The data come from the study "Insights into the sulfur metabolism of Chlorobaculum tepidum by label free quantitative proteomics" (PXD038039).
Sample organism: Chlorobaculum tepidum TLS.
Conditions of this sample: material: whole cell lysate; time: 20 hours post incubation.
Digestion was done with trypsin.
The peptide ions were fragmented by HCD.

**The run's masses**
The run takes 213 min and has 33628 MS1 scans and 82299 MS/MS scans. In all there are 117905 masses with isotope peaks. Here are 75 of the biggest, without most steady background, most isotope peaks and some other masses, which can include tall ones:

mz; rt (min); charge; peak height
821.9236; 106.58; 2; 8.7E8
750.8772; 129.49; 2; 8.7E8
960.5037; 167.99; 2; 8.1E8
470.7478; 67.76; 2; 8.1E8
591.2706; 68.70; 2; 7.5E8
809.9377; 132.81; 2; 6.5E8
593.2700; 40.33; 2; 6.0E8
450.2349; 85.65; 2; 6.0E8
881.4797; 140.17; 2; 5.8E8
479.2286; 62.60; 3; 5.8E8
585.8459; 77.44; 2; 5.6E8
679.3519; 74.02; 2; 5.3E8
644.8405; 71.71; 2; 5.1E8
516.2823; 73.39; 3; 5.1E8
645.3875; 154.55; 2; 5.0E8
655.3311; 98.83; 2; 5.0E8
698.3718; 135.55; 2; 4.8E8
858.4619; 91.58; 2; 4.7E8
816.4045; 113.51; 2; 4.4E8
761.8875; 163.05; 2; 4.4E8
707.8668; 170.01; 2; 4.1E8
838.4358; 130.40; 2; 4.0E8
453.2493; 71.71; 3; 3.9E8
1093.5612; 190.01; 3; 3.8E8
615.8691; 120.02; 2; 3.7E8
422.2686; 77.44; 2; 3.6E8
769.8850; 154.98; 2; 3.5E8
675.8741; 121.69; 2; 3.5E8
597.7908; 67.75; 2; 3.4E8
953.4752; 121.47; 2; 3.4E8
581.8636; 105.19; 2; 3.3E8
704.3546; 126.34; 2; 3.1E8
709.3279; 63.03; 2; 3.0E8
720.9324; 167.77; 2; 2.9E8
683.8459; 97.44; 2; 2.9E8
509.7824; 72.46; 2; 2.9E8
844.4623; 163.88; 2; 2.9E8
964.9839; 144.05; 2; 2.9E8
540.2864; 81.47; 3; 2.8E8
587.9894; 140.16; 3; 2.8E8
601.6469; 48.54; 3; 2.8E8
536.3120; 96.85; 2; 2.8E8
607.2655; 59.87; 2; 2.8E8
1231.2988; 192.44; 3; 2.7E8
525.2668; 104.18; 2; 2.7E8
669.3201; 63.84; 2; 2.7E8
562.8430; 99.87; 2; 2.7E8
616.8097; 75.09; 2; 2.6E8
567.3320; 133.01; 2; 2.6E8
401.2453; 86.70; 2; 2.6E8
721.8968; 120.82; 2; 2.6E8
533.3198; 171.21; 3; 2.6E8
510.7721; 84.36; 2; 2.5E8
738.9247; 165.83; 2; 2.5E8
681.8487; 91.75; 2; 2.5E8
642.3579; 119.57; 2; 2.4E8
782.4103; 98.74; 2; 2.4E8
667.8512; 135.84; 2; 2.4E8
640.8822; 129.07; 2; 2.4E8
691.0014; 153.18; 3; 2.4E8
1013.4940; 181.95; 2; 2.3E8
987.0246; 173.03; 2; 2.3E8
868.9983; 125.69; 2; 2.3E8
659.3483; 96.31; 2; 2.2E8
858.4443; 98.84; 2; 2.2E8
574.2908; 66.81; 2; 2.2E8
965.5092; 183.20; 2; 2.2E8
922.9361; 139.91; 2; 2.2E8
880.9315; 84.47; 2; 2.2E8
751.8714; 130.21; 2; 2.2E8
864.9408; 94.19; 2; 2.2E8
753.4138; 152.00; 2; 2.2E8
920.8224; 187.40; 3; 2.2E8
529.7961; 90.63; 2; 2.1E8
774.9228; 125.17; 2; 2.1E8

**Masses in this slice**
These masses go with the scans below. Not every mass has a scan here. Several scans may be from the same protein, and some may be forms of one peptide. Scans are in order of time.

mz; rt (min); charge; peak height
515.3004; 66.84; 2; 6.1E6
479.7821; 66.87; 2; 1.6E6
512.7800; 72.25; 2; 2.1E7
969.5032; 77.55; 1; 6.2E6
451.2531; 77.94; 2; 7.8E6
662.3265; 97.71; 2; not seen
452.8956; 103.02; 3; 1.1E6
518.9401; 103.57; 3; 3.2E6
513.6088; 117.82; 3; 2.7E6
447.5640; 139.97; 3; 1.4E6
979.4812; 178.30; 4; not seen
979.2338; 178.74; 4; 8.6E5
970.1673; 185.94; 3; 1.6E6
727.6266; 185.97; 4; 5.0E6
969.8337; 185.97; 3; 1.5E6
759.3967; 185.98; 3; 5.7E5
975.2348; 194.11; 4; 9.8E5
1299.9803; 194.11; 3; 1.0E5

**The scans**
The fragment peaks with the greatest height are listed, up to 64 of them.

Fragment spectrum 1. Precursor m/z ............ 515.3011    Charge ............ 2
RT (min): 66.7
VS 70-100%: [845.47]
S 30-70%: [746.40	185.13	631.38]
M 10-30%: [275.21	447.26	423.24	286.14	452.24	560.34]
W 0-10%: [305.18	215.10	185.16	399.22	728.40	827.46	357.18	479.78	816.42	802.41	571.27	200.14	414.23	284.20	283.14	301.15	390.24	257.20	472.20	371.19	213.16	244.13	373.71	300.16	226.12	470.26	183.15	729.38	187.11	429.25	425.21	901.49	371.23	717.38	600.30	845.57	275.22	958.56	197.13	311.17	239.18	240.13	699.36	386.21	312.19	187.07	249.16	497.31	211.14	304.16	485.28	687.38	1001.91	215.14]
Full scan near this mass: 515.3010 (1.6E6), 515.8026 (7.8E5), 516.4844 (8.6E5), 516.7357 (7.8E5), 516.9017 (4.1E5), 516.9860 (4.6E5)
Marked peaks: y2+ +KK 275.21; y3+ +D 390.24; y4+ +G 447.26; y5+ +L 560.34; y6+ +A 631.38; y7+ +D 746.40; y7++ 373.71; y8+ +V 845.47; y8++ 423.24; y9+ +I 958.56; y9++ 479.78; b2+ +AI 185.13; b3+ +V 284.20; b4+ +D 399.22; b5+ +A 470.26; y2-H2O+ 257.20; y4-H2O+ 429.25; y7-H2O+ 728.40; y7-NH3+ 729.38; y8-H2O+ 827.46; y8-H2O++ 414.23; a4+ 371.23; int. IV-CO 185.16; int. DA 187.07; int. VD-CO 187.11; int. IV 213.16; int. VD 215.10; int. DK 244.13; int. VDA 286.14; int. DAL 300.16; int. GDK 301.15; int. DALG 357.18
Possible identities:
1) AIVDALGDKK [0.99]

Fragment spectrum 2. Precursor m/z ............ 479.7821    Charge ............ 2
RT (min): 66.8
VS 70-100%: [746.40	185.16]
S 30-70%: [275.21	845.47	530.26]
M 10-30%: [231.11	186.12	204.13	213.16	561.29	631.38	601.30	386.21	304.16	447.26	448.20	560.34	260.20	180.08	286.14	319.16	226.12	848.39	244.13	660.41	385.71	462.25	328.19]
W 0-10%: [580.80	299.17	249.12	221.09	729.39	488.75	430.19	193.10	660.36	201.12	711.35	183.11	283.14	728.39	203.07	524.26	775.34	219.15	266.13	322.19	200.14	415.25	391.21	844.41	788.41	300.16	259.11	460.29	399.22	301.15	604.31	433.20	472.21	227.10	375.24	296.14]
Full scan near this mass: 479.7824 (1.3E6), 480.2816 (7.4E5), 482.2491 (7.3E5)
Compared with scan 1, this peptide measures about 71.04 Da lighter. The two peak together, so the shorter may have broken off the longer in the ion source. Recurring here: that scan's y2+, y4+, y5+, y6+, y7+ and y8+. Moved by the same mass: that scan's b3+ to 213.16 (b2+ here), b4+ to 328.19 (b3+ here), b5+ to 399.22 (b4+ here).
Marked peaks: y2+ +KK 275.21; y4+ +GD 447.26; y5+ +L 560.34; y6+ +A 631.38; y7+ +D 746.40; y8+ +V 845.47; b2+ +IV 213.16; b3+ +D 328.19; b4+ +A 399.22; y7-H2O+ 728.39; a2+ 185.16; int. VDA 286.14; int. DAL 300.16; int. GDK 301.15
Possible identities:
1) IVDALGDKK [0.99]

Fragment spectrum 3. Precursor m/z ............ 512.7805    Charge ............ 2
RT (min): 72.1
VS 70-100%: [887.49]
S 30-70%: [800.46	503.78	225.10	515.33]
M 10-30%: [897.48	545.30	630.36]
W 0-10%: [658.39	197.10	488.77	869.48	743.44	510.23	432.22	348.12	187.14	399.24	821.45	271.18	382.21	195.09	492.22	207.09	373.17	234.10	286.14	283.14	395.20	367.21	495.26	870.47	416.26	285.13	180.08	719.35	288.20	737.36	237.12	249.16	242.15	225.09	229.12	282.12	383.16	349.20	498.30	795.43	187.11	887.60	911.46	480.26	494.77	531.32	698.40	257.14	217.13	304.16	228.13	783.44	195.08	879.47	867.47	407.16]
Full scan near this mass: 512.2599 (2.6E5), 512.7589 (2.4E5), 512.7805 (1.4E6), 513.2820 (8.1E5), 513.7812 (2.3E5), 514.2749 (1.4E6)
Marked peaks: y2+ +LR 288.20; y3+ +Q 416.26; y4+ +V 515.33; y5+ +D 630.36; y6+ +I 743.44; y7+ +G 800.46; y8+ +S 887.49; b2+ +HS 225.10; b3+ +G 282.12; b4+ +I 395.20; b5+ +D 510.23; b7+ +VQ 737.36; y2-NH3+ 271.18; y3-NH3+ 399.24; y4-NH3+ 498.30; y7-NH3+ 783.44; y8-H2O+ 869.48; y8-NH3+ 870.47; b2-H2O+ 207.09; b5-H2O+ 492.22; b7-H2O+ 719.35; a2+ 197.10; a4+ 367.21; parent-H2O++ 503.78; int. VQ 228.13; int. ID 229.12; int. QL 242.15; int. GID 286.14; int. SGID 373.17
Possible identities:
1) HSGIDVQLR [0.99]
Probable second peptide in the scan: DSYILQER, 2+, precursor 512.26. Ions: y2+ 304.16; y3+ 432.22; y4+ 545.30; y5+ 658.39; y6+ 821.45

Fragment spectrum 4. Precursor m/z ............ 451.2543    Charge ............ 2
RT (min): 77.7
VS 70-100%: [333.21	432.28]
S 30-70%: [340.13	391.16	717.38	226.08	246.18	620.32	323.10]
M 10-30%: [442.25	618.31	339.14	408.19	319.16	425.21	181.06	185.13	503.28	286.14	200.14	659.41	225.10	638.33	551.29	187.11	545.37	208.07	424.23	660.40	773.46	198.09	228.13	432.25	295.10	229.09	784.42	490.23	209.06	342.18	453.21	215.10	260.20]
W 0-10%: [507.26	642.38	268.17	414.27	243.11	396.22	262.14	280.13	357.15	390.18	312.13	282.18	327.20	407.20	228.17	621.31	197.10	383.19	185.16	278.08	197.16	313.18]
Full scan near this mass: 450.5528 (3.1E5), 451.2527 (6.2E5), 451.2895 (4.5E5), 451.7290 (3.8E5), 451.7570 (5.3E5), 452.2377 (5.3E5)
Relative to scan 1, this peptide measures about 128.09 Da lighter. The peaks in common include scan 1's b2+. Moved by the same mass: that scan's y3+ to 262.14 (y2+ here), y4+ to 319.16 (y3+ here), y5+ to 432.25 (y4+ here), y6+ to 503.28 (y5+ here), y7+ to 618.31 (y6+ here).
Marked peaks: y2+ +DK 262.14; y3+ +G 319.16; y4+ +L 432.25; y5+ +A 503.28; y6+ +D 618.31; y7+ +V 717.38; b2+ +AI 185.13
Possible identities:
1) AIVDALGDK [0.99]

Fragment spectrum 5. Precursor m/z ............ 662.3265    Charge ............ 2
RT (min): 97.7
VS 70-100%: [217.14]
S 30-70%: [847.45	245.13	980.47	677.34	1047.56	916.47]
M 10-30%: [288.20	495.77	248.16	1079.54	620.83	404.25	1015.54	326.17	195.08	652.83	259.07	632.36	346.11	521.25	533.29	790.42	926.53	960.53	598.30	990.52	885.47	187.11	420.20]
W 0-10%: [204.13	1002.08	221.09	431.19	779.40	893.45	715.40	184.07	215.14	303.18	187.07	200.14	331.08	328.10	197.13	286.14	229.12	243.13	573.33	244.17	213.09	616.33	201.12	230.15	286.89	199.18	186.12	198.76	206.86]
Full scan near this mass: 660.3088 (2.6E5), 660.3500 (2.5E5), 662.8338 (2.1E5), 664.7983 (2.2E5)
Marked peaks: y4+ 420.20; y5+ +T 521.25; y7+ +GV 677.34; y8+ +L 790.42; y9+ +G 847.45; y10+ +I 960.53; y11+ +S 1047.56; b2-CH4SO+ 213.09; b2-H2O+ 259.07; b3-H2O+ 346.11
Possible identities:
1) Q[+0.9840]M[+15.9949]SIGLGVTGMGR [0.75]
2) QM[+15.9949]SIGLGVTGMGR picked at isotope +1 [0.15]
The extra dalton could be deamidation or an isotope peak.

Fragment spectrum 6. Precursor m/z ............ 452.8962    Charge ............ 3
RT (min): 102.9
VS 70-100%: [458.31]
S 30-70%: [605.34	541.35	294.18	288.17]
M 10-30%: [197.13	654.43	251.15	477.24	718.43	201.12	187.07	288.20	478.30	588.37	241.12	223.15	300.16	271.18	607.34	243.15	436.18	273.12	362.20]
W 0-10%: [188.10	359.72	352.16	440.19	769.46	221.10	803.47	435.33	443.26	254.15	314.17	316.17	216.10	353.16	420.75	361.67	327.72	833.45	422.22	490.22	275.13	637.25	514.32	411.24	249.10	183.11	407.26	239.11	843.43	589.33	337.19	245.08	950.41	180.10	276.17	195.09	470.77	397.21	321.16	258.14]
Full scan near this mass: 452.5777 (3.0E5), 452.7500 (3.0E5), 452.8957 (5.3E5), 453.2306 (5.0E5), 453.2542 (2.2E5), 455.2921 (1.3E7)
Marked peaks: y2+ +FK 294.18; y3+ +L 407.26; y4+ +A 478.30; y5+ +E 607.34; b2+ +NT 216.10; b3+ +H 353.16; b4+ +H 490.22; b5+ +M[+15.9949] 637.25; b7++ +IE 440.19; b8+ +A 950.41; y2-H2O+ 276.17; y5-H2O+ 589.33; y7-CH4SO+ 803.47; a2+ 188.10
Possible identities:
1) NTHHM[+15.9949]IEALFK [0.99]
Probable second peptide in the scan: ADLM[+15.9949]GIIR, 2+, precursor 452.75. Ions: b2+ 187.07; y2+ 288.20; b3+ 300.16; y4+ 458.31; y5+ 605.34; y6+ 718.43; y7+ 833.45

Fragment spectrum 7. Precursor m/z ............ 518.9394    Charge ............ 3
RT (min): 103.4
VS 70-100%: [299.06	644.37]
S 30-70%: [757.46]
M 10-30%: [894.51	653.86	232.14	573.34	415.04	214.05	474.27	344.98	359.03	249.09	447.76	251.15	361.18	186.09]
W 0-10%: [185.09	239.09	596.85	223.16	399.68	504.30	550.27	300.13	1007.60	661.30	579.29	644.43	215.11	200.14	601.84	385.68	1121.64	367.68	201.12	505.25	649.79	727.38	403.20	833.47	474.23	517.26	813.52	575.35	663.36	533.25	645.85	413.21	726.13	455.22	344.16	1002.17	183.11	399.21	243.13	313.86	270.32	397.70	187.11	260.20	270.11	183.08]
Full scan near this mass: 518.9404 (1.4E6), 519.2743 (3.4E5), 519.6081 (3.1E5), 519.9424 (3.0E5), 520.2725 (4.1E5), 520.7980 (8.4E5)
Marked peaks: y2+ +GR 232.14; y3+ +E 361.18; y4+ +L 474.27; y5+ +V 573.34; y6+ +A 644.37; y7+ +L 757.46; y8+ +H 894.51; y8++ 447.76; y9+ +L 1007.60; y9++ 504.30; y10+ +N 1121.64; y11++ +A 596.85; y12++ +N 653.86; y13++ +M[+15.9949] 727.38; b2+ +TM[+15.9949] 249.09; b6+ 661.30; b7++ +H 399.68; y2-NH3+ 215.11; y3-NH3+ 344.16; b2-CH4SO+ 185.09; int. NA 186.09; int. LH-CO 223.16; int. LE 243.13; int. LH 251.15; int. NAN 300.13; int. NANL 413.21
Possible identities:
1) TM[+15.9949]NANLHLAVLEGR [0.99]

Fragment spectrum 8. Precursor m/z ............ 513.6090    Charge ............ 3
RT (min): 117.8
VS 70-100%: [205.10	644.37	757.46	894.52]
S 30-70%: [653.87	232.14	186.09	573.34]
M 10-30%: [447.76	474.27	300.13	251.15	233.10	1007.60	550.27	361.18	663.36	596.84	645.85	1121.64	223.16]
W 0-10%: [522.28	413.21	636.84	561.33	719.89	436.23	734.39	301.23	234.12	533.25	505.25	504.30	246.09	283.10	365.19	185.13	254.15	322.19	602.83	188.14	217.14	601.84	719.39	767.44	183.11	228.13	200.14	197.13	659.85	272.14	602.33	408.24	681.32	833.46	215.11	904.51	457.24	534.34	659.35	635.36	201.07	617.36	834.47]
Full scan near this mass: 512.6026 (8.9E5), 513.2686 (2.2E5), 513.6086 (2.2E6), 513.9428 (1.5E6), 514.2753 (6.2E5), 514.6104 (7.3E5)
Relative to scan 7, this peptide measures about 15.99 Da lighter. Recurring here: that scan's y7+, y8+, y8++, y9+, y9++, y10+, y11++ and y12++. Moved by the same mass, divided by the ion's charge: that scan's b2+ to 233.10, y13++ to 719.39.
Marked peaks: y2+ +GR 232.14; y3+ +E 361.18; y4+ +L 474.27; y5+ +V 573.34; y6+ +A 644.37; y7+ +L 757.46; y8+ +H 894.52; y8++ 447.76; y9+ +L 1007.60; y9++ 504.30; y10+ +N 1121.64; y10++ 561.33; y11++ +A 596.84; y12++ +N 653.87; y13++ +M 719.39; b2+ +TM 233.10; y2-NH3+ 215.11; y4-NH3+ 457.24; a2+ 205.10; int. LA 185.13; int. NA 186.09; int. NL-CO 200.14; int. LH-CO 223.16; int. NL 228.13; int. MN 246.09; int. LH 251.15; int. NAN 300.13; int. HLA 322.19; int. NLH 365.19; int. NANL 413.21; int. ANLH 436.23; y13++ 13C 719.89
Possible identities:
1) TMNANLHLAVLEGR [0.99]

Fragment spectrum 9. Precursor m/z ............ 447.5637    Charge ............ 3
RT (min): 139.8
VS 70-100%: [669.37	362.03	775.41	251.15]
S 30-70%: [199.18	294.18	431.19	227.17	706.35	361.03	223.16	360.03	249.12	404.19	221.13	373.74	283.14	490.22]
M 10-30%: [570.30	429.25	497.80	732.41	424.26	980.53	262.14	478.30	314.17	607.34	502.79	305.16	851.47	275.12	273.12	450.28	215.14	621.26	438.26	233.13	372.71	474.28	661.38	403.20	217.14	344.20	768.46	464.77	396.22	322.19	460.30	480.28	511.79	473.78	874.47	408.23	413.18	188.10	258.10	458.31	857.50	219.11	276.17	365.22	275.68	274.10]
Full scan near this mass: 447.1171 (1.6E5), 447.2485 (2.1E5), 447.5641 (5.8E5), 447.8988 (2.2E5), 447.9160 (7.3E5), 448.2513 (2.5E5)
Relative to scan 6, the neutral mass is about 16.00 Da lighter. The peaks in common include that scan's b4+, y2+, y4+ and y5+. Shifted by that mass: scan 6's b5+ to 621.26.
Marked peaks: y2+ +FK 294.18; y4+ +AL 478.30; y5+ +E 607.34; y7+ +MI 851.47; b4+ 490.22; b5+ +M 621.26; y2-H2O+ 276.17; a2+ 188.10
Possible identities:
1) NTHHMIEALFK [0.90]

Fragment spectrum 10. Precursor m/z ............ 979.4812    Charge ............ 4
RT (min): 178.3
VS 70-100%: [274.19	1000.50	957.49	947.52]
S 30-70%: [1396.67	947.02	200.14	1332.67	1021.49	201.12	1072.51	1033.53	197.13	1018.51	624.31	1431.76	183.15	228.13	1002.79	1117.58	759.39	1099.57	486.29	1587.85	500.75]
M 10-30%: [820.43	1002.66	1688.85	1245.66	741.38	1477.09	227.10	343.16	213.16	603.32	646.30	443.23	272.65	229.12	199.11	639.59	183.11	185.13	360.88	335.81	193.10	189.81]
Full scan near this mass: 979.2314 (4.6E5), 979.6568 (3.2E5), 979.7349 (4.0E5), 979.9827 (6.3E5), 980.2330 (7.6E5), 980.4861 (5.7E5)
Marked peaks: y5+ 624.31; y8+ +HM[+15.9949]L 1021.49; y11+ +FLD 1396.67; y18++ 1033.53; b6+ 646.30; b7+ +I 759.39; b10+ +SAT 1018.51; b11+ +V 1117.58; y7-CH4SO+ 820.43; y8-CH4SO+ 957.49; y11-CH4SO+ 1332.67; b7-H2O+ 741.38; b10-H2O+ 1000.50; b10-H2O++ 500.75; b11-H2O+ 1099.57; b22-H2O++ 1072.51; int. NLD 343.16
Possible identities:
1) KTAETDISATVNLDGSGTSAIETGVVFLDHM[+15.9949]LTNFSR picked at isotope +1 [0.40]
2) KTAETDISATVN[+0.9840]LDGSGTSAIETGVVFLDHM[+15.9949]LTNFSR [0.15]
The extra dalton could be deamidation or an isotope peak.

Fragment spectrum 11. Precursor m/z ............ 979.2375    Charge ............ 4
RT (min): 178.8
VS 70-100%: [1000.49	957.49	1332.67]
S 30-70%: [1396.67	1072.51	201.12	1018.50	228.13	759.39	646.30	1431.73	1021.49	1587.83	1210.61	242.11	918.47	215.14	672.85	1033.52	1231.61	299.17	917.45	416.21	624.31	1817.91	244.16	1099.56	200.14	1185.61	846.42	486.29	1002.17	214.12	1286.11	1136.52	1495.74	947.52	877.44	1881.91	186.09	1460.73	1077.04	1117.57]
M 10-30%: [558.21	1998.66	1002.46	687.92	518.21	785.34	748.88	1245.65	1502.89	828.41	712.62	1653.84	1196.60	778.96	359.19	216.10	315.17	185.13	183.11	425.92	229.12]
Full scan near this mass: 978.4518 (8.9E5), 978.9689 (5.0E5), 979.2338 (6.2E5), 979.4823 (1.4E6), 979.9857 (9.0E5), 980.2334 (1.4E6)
Marked peaks: y5+ 624.31; y8+ +HM[+15.9949]L 1021.49; y9+ +D 1136.52; y11+ +FL 1396.67; y12+ +V 1495.74; y16+ 1881.91; y18++ +AI 1033.52; y19++ +S 1077.04; b6+ 646.30; b7+ +I 759.39; b8+ +S 846.42; b9+ +A 917.45; b10+ +T 1018.50; b11+ +V 1117.57; b12+ +N 1231.61; b13++ +L 672.85; y8-CH4SO+ 957.49; y11-CH4SO+ 1332.67; y12-CH4SO+ 1431.73; y14-CH4SO+ 1587.83; y16-CH4SO+ 1817.91; b8-H2O+ 828.41; b10-H2O+ 1000.49; b11-H2O+ 1099.56; b22-H2O++ 1072.51; int. TVN 315.17; int. SATV 359.19
Possible identities:
1) KTAETDISATVNLDGSGTSAIETGVVFLDHM[+15.9949]LTNFSR [0.90]

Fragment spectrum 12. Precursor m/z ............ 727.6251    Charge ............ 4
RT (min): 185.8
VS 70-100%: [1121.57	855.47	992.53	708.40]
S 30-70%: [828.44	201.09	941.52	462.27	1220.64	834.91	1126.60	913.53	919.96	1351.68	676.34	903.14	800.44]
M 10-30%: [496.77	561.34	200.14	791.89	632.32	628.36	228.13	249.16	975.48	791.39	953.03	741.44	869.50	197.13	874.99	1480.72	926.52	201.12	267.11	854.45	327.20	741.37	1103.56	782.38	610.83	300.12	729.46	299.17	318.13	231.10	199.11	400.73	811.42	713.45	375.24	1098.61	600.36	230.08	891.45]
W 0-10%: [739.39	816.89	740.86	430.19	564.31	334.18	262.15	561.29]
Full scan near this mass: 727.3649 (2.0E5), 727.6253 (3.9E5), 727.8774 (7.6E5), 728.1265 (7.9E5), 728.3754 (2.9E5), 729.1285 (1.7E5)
Marked peaks: y2+ +SR 262.15; y3+ +L 375.24; y4+ +S 462.27; y5+ +V 561.34; y6+ +F 708.40; y7+ +F 855.47; y8+ +H 992.53; y8++ 496.77; y9+ +E 1121.57; y9++ 561.29; y10+ +V 1220.64; y10++ 610.83; y11+ +M 1351.68; y11++ 676.34; y12+ +E 1480.72; y12++ 740.86; y13++ +T 791.39; y14++ +S 834.91; y15++ +L 891.45; y16++ +G 919.96; y21+++ 811.42; y23+++ +FQ 903.14; b2+ +AE 201.09; b5+ +FQR 632.32; b7+ +PV 828.44; b8+ +I 941.52; b10+ +QG 1126.60; y9-H2O+ 1103.56; y13-H2O++ 782.38; y17-NH3++ 975.48; a7+ 800.44; a8+ 913.53; a10+ 1098.61; int. PV 197.13; int. LS 201.12; int. TE 231.10; int. EH 267.11; int. IQG 299.17; int. STE-H2O 300.12; int. STE 318.13; int. FVS 334.18; y12++ 13C 741.37; y13++ 13C 791.89
Possible identities:
1) AEFQRPVIQGLSTEMVEHFFVSLSR [0.99]

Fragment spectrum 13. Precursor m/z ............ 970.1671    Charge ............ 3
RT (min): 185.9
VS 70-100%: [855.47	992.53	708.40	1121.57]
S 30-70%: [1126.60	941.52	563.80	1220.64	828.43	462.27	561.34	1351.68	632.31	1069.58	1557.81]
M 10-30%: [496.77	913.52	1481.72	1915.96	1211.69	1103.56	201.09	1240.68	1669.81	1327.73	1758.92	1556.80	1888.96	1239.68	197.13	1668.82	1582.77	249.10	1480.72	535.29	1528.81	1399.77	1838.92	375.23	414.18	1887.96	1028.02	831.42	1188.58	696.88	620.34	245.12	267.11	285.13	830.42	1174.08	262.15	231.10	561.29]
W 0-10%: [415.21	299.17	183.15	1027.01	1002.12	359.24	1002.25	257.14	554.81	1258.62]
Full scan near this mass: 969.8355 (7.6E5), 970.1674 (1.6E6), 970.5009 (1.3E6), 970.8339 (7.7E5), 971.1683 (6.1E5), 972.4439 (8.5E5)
Marked peaks: y2+ +SR 262.15; y3+ +L 375.23; y4+ +S 462.27; y5+ +V 561.34; y6+ +F 708.40; y7+ +F 855.47; y8+ +H 992.53; y8++ 496.77; y9+ +E 1121.57; y9++ 561.29; y10+ +V 1220.64; y11+ +M 1351.68; y12+ +E 1480.72; y16+ 1838.92; b2+ +AE 201.09; b5+ +FQR 632.31; b7+ +PV 828.43; b8+ +I 941.52; b9+ +Q 1069.58; b9++ 535.29; b10+ +G 1126.60; b10++ 563.80; b11+ +L 1239.68; b11++ 620.34; b14+ +STE 1556.80; b17+ +MVE 1915.96; b18++ +H 1027.01; b20++ +FF 1174.08; y2-NH3+ 245.12; y9-H2O+ 1103.56; b22-NH3++ 1258.62; a8+ 913.52; a11+ 1211.69; a14+ 1528.81; a17+ 1887.96; int. PV 197.13; int. TE 231.10; int. EH-H2O 249.10; int. HF-CO 257.14; int. EH 267.11; int. HF 285.13; int. IQG 299.17; int. EHF 414.18; b11+ 13C 1240.68; y12+ 13C 1481.72; b14+ 13C 1557.81; a17+ 13C 1888.96
Possible identities:
1) AEFQRPVIQGLSTEMVEHFFVSLSR picked at isotope +1 [0.99]

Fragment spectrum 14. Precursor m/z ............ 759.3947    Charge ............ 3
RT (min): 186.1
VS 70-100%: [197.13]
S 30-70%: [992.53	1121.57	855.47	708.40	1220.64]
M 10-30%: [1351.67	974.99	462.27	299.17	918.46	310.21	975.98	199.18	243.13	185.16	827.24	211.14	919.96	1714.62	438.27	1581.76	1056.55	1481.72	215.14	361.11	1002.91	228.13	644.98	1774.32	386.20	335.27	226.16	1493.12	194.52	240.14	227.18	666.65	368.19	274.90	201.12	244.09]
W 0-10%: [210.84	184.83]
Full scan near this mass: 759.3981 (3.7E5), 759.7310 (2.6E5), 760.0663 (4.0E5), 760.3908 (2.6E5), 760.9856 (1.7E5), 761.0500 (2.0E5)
Compared with scan 12, this peptide measures about 631.31 Da lighter. The peaks in common include that scan's y4+, y6+, y7+, y8+, y9+, y10+, y11+ and y16++. Moved by the same mass: scan 12's b7+ to 197.13 (b2+ here), b8+ to 310.21 (b3+ here).
Marked peaks: y4+ 462.27; y6+ +FV 708.40; y7+ +F 855.47; y8+ +H 992.53; y9+ +E 1121.57; y10+ +V 1220.64; y11+ +M 1351.67; y13+ +TE 1581.76; y16++ +GLS 919.96; b2+ +PV 197.13; b3+ +I 310.21; b4+ +Q 438.27; b10+ 1056.55; y17-H2O++ 974.99; int. LS 201.12; int. IQG 299.17; int. QGLS 386.20
Possible identities:
1) PVIQGLSTEMVEHFFVSLSR [0.99]

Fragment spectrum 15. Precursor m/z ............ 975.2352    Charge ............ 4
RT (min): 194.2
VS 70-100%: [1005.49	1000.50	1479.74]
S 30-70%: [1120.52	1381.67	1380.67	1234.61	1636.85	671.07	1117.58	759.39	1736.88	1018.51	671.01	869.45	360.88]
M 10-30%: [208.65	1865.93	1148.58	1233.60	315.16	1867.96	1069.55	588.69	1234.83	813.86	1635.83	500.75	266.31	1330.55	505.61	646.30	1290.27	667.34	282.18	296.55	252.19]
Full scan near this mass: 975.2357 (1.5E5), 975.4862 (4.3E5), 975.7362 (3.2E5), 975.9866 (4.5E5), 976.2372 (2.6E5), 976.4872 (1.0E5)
Against scan 11, the neutral mass is about 16.01 Da lighter. Recurring here: scan 11's b6+, b7+, b10+ and b11+. Shifted by that mass: that scan's y8+ to 1005.49, y9+ to 1120.52, y11+ to 1380.67, y12+ to 1479.74, y16+ to 1865.93.
Marked peaks: y8+ 1005.49; y9+ +D 1120.52; y10+ +L 1233.60; y11+ +F 1380.67; y12+ +V 1479.74; y14+ +GV 1635.83; y15+ +T 1736.88; y16+ +E 1865.93; b6+ 646.30; b7+ +I 759.39; b10+ +SAT 1018.51; b11+ +V 1117.58; b10-H2O+ 1000.50; b10-H2O++ 500.75; int. TVN 315.16; y11+ 13C 1381.67; y14+ 13C 1636.85
Possible identities:
1) KTAETDISATVNLDGSGTSAIETGVVFLDHMLTNFSR [0.90]

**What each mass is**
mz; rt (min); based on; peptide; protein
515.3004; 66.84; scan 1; AIVDALGDKK; hisB
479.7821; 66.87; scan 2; IVDALGDKK; hisB
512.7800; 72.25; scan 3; HSGIDVQLR; hisB
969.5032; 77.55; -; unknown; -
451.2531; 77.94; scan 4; AIVDALGDK; hisB
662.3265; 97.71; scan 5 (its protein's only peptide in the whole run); Q[+0.9840]M[+15.9949]SIGLGVTGMGR (uncertain); Polysulfide reductase, subunit C, putative (Q8KAC3) (rests on one peptide)
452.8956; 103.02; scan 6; NTHHM[+15.9949]IEALFK; hisB
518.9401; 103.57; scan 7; TM[+15.9949]NANLHLAVLEGR; hisB
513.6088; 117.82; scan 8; TMNANLHLAVLEGR; hisB
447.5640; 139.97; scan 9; NTHHMIEALFK; hisB
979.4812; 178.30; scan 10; KTAETDISATVNLDGSGTSAIETGVVFLDHM[+15.9949]LTNFSR picked at isotope +1 (only a guess); hisB, if the peptide is right
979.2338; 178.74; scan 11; KTAETDISATVNLDGSGTSAIETGVVFLDHM[+15.9949]LTNFSR; hisB
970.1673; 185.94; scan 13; AEFQRPVIQGLSTEMVEHFFVSLSR picked at isotope +1; hisB
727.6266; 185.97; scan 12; AEFQRPVIQGLSTEMVEHFFVSLSR; hisB
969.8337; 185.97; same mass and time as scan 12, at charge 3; AEFQRPVIQGLSTEMVEHFFVSLSR; hisB
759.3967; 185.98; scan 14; PVIQGLSTEMVEHFFVSLSR; hisB
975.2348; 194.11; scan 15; KTAETDISATVNLDGSGTSAIETGVVFLDHMLTNFSR; hisB
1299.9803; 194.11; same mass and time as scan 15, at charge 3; KTAETDISATVNLDGSGTSAIETGVVFLDHMLTNFSR; hisB

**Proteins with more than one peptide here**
- Scans 1, 2, 3, 4, 6, 7, 8, 9, 11, 12, 13, 14 and 15: 9 peptides of Imidazoleglycerol-phosphate dehydratase (hisB, Q8KEF4). These scans cover residues 11-56, 79-88 and 121-170 of its 194 residues. Scan 10 may belong here too.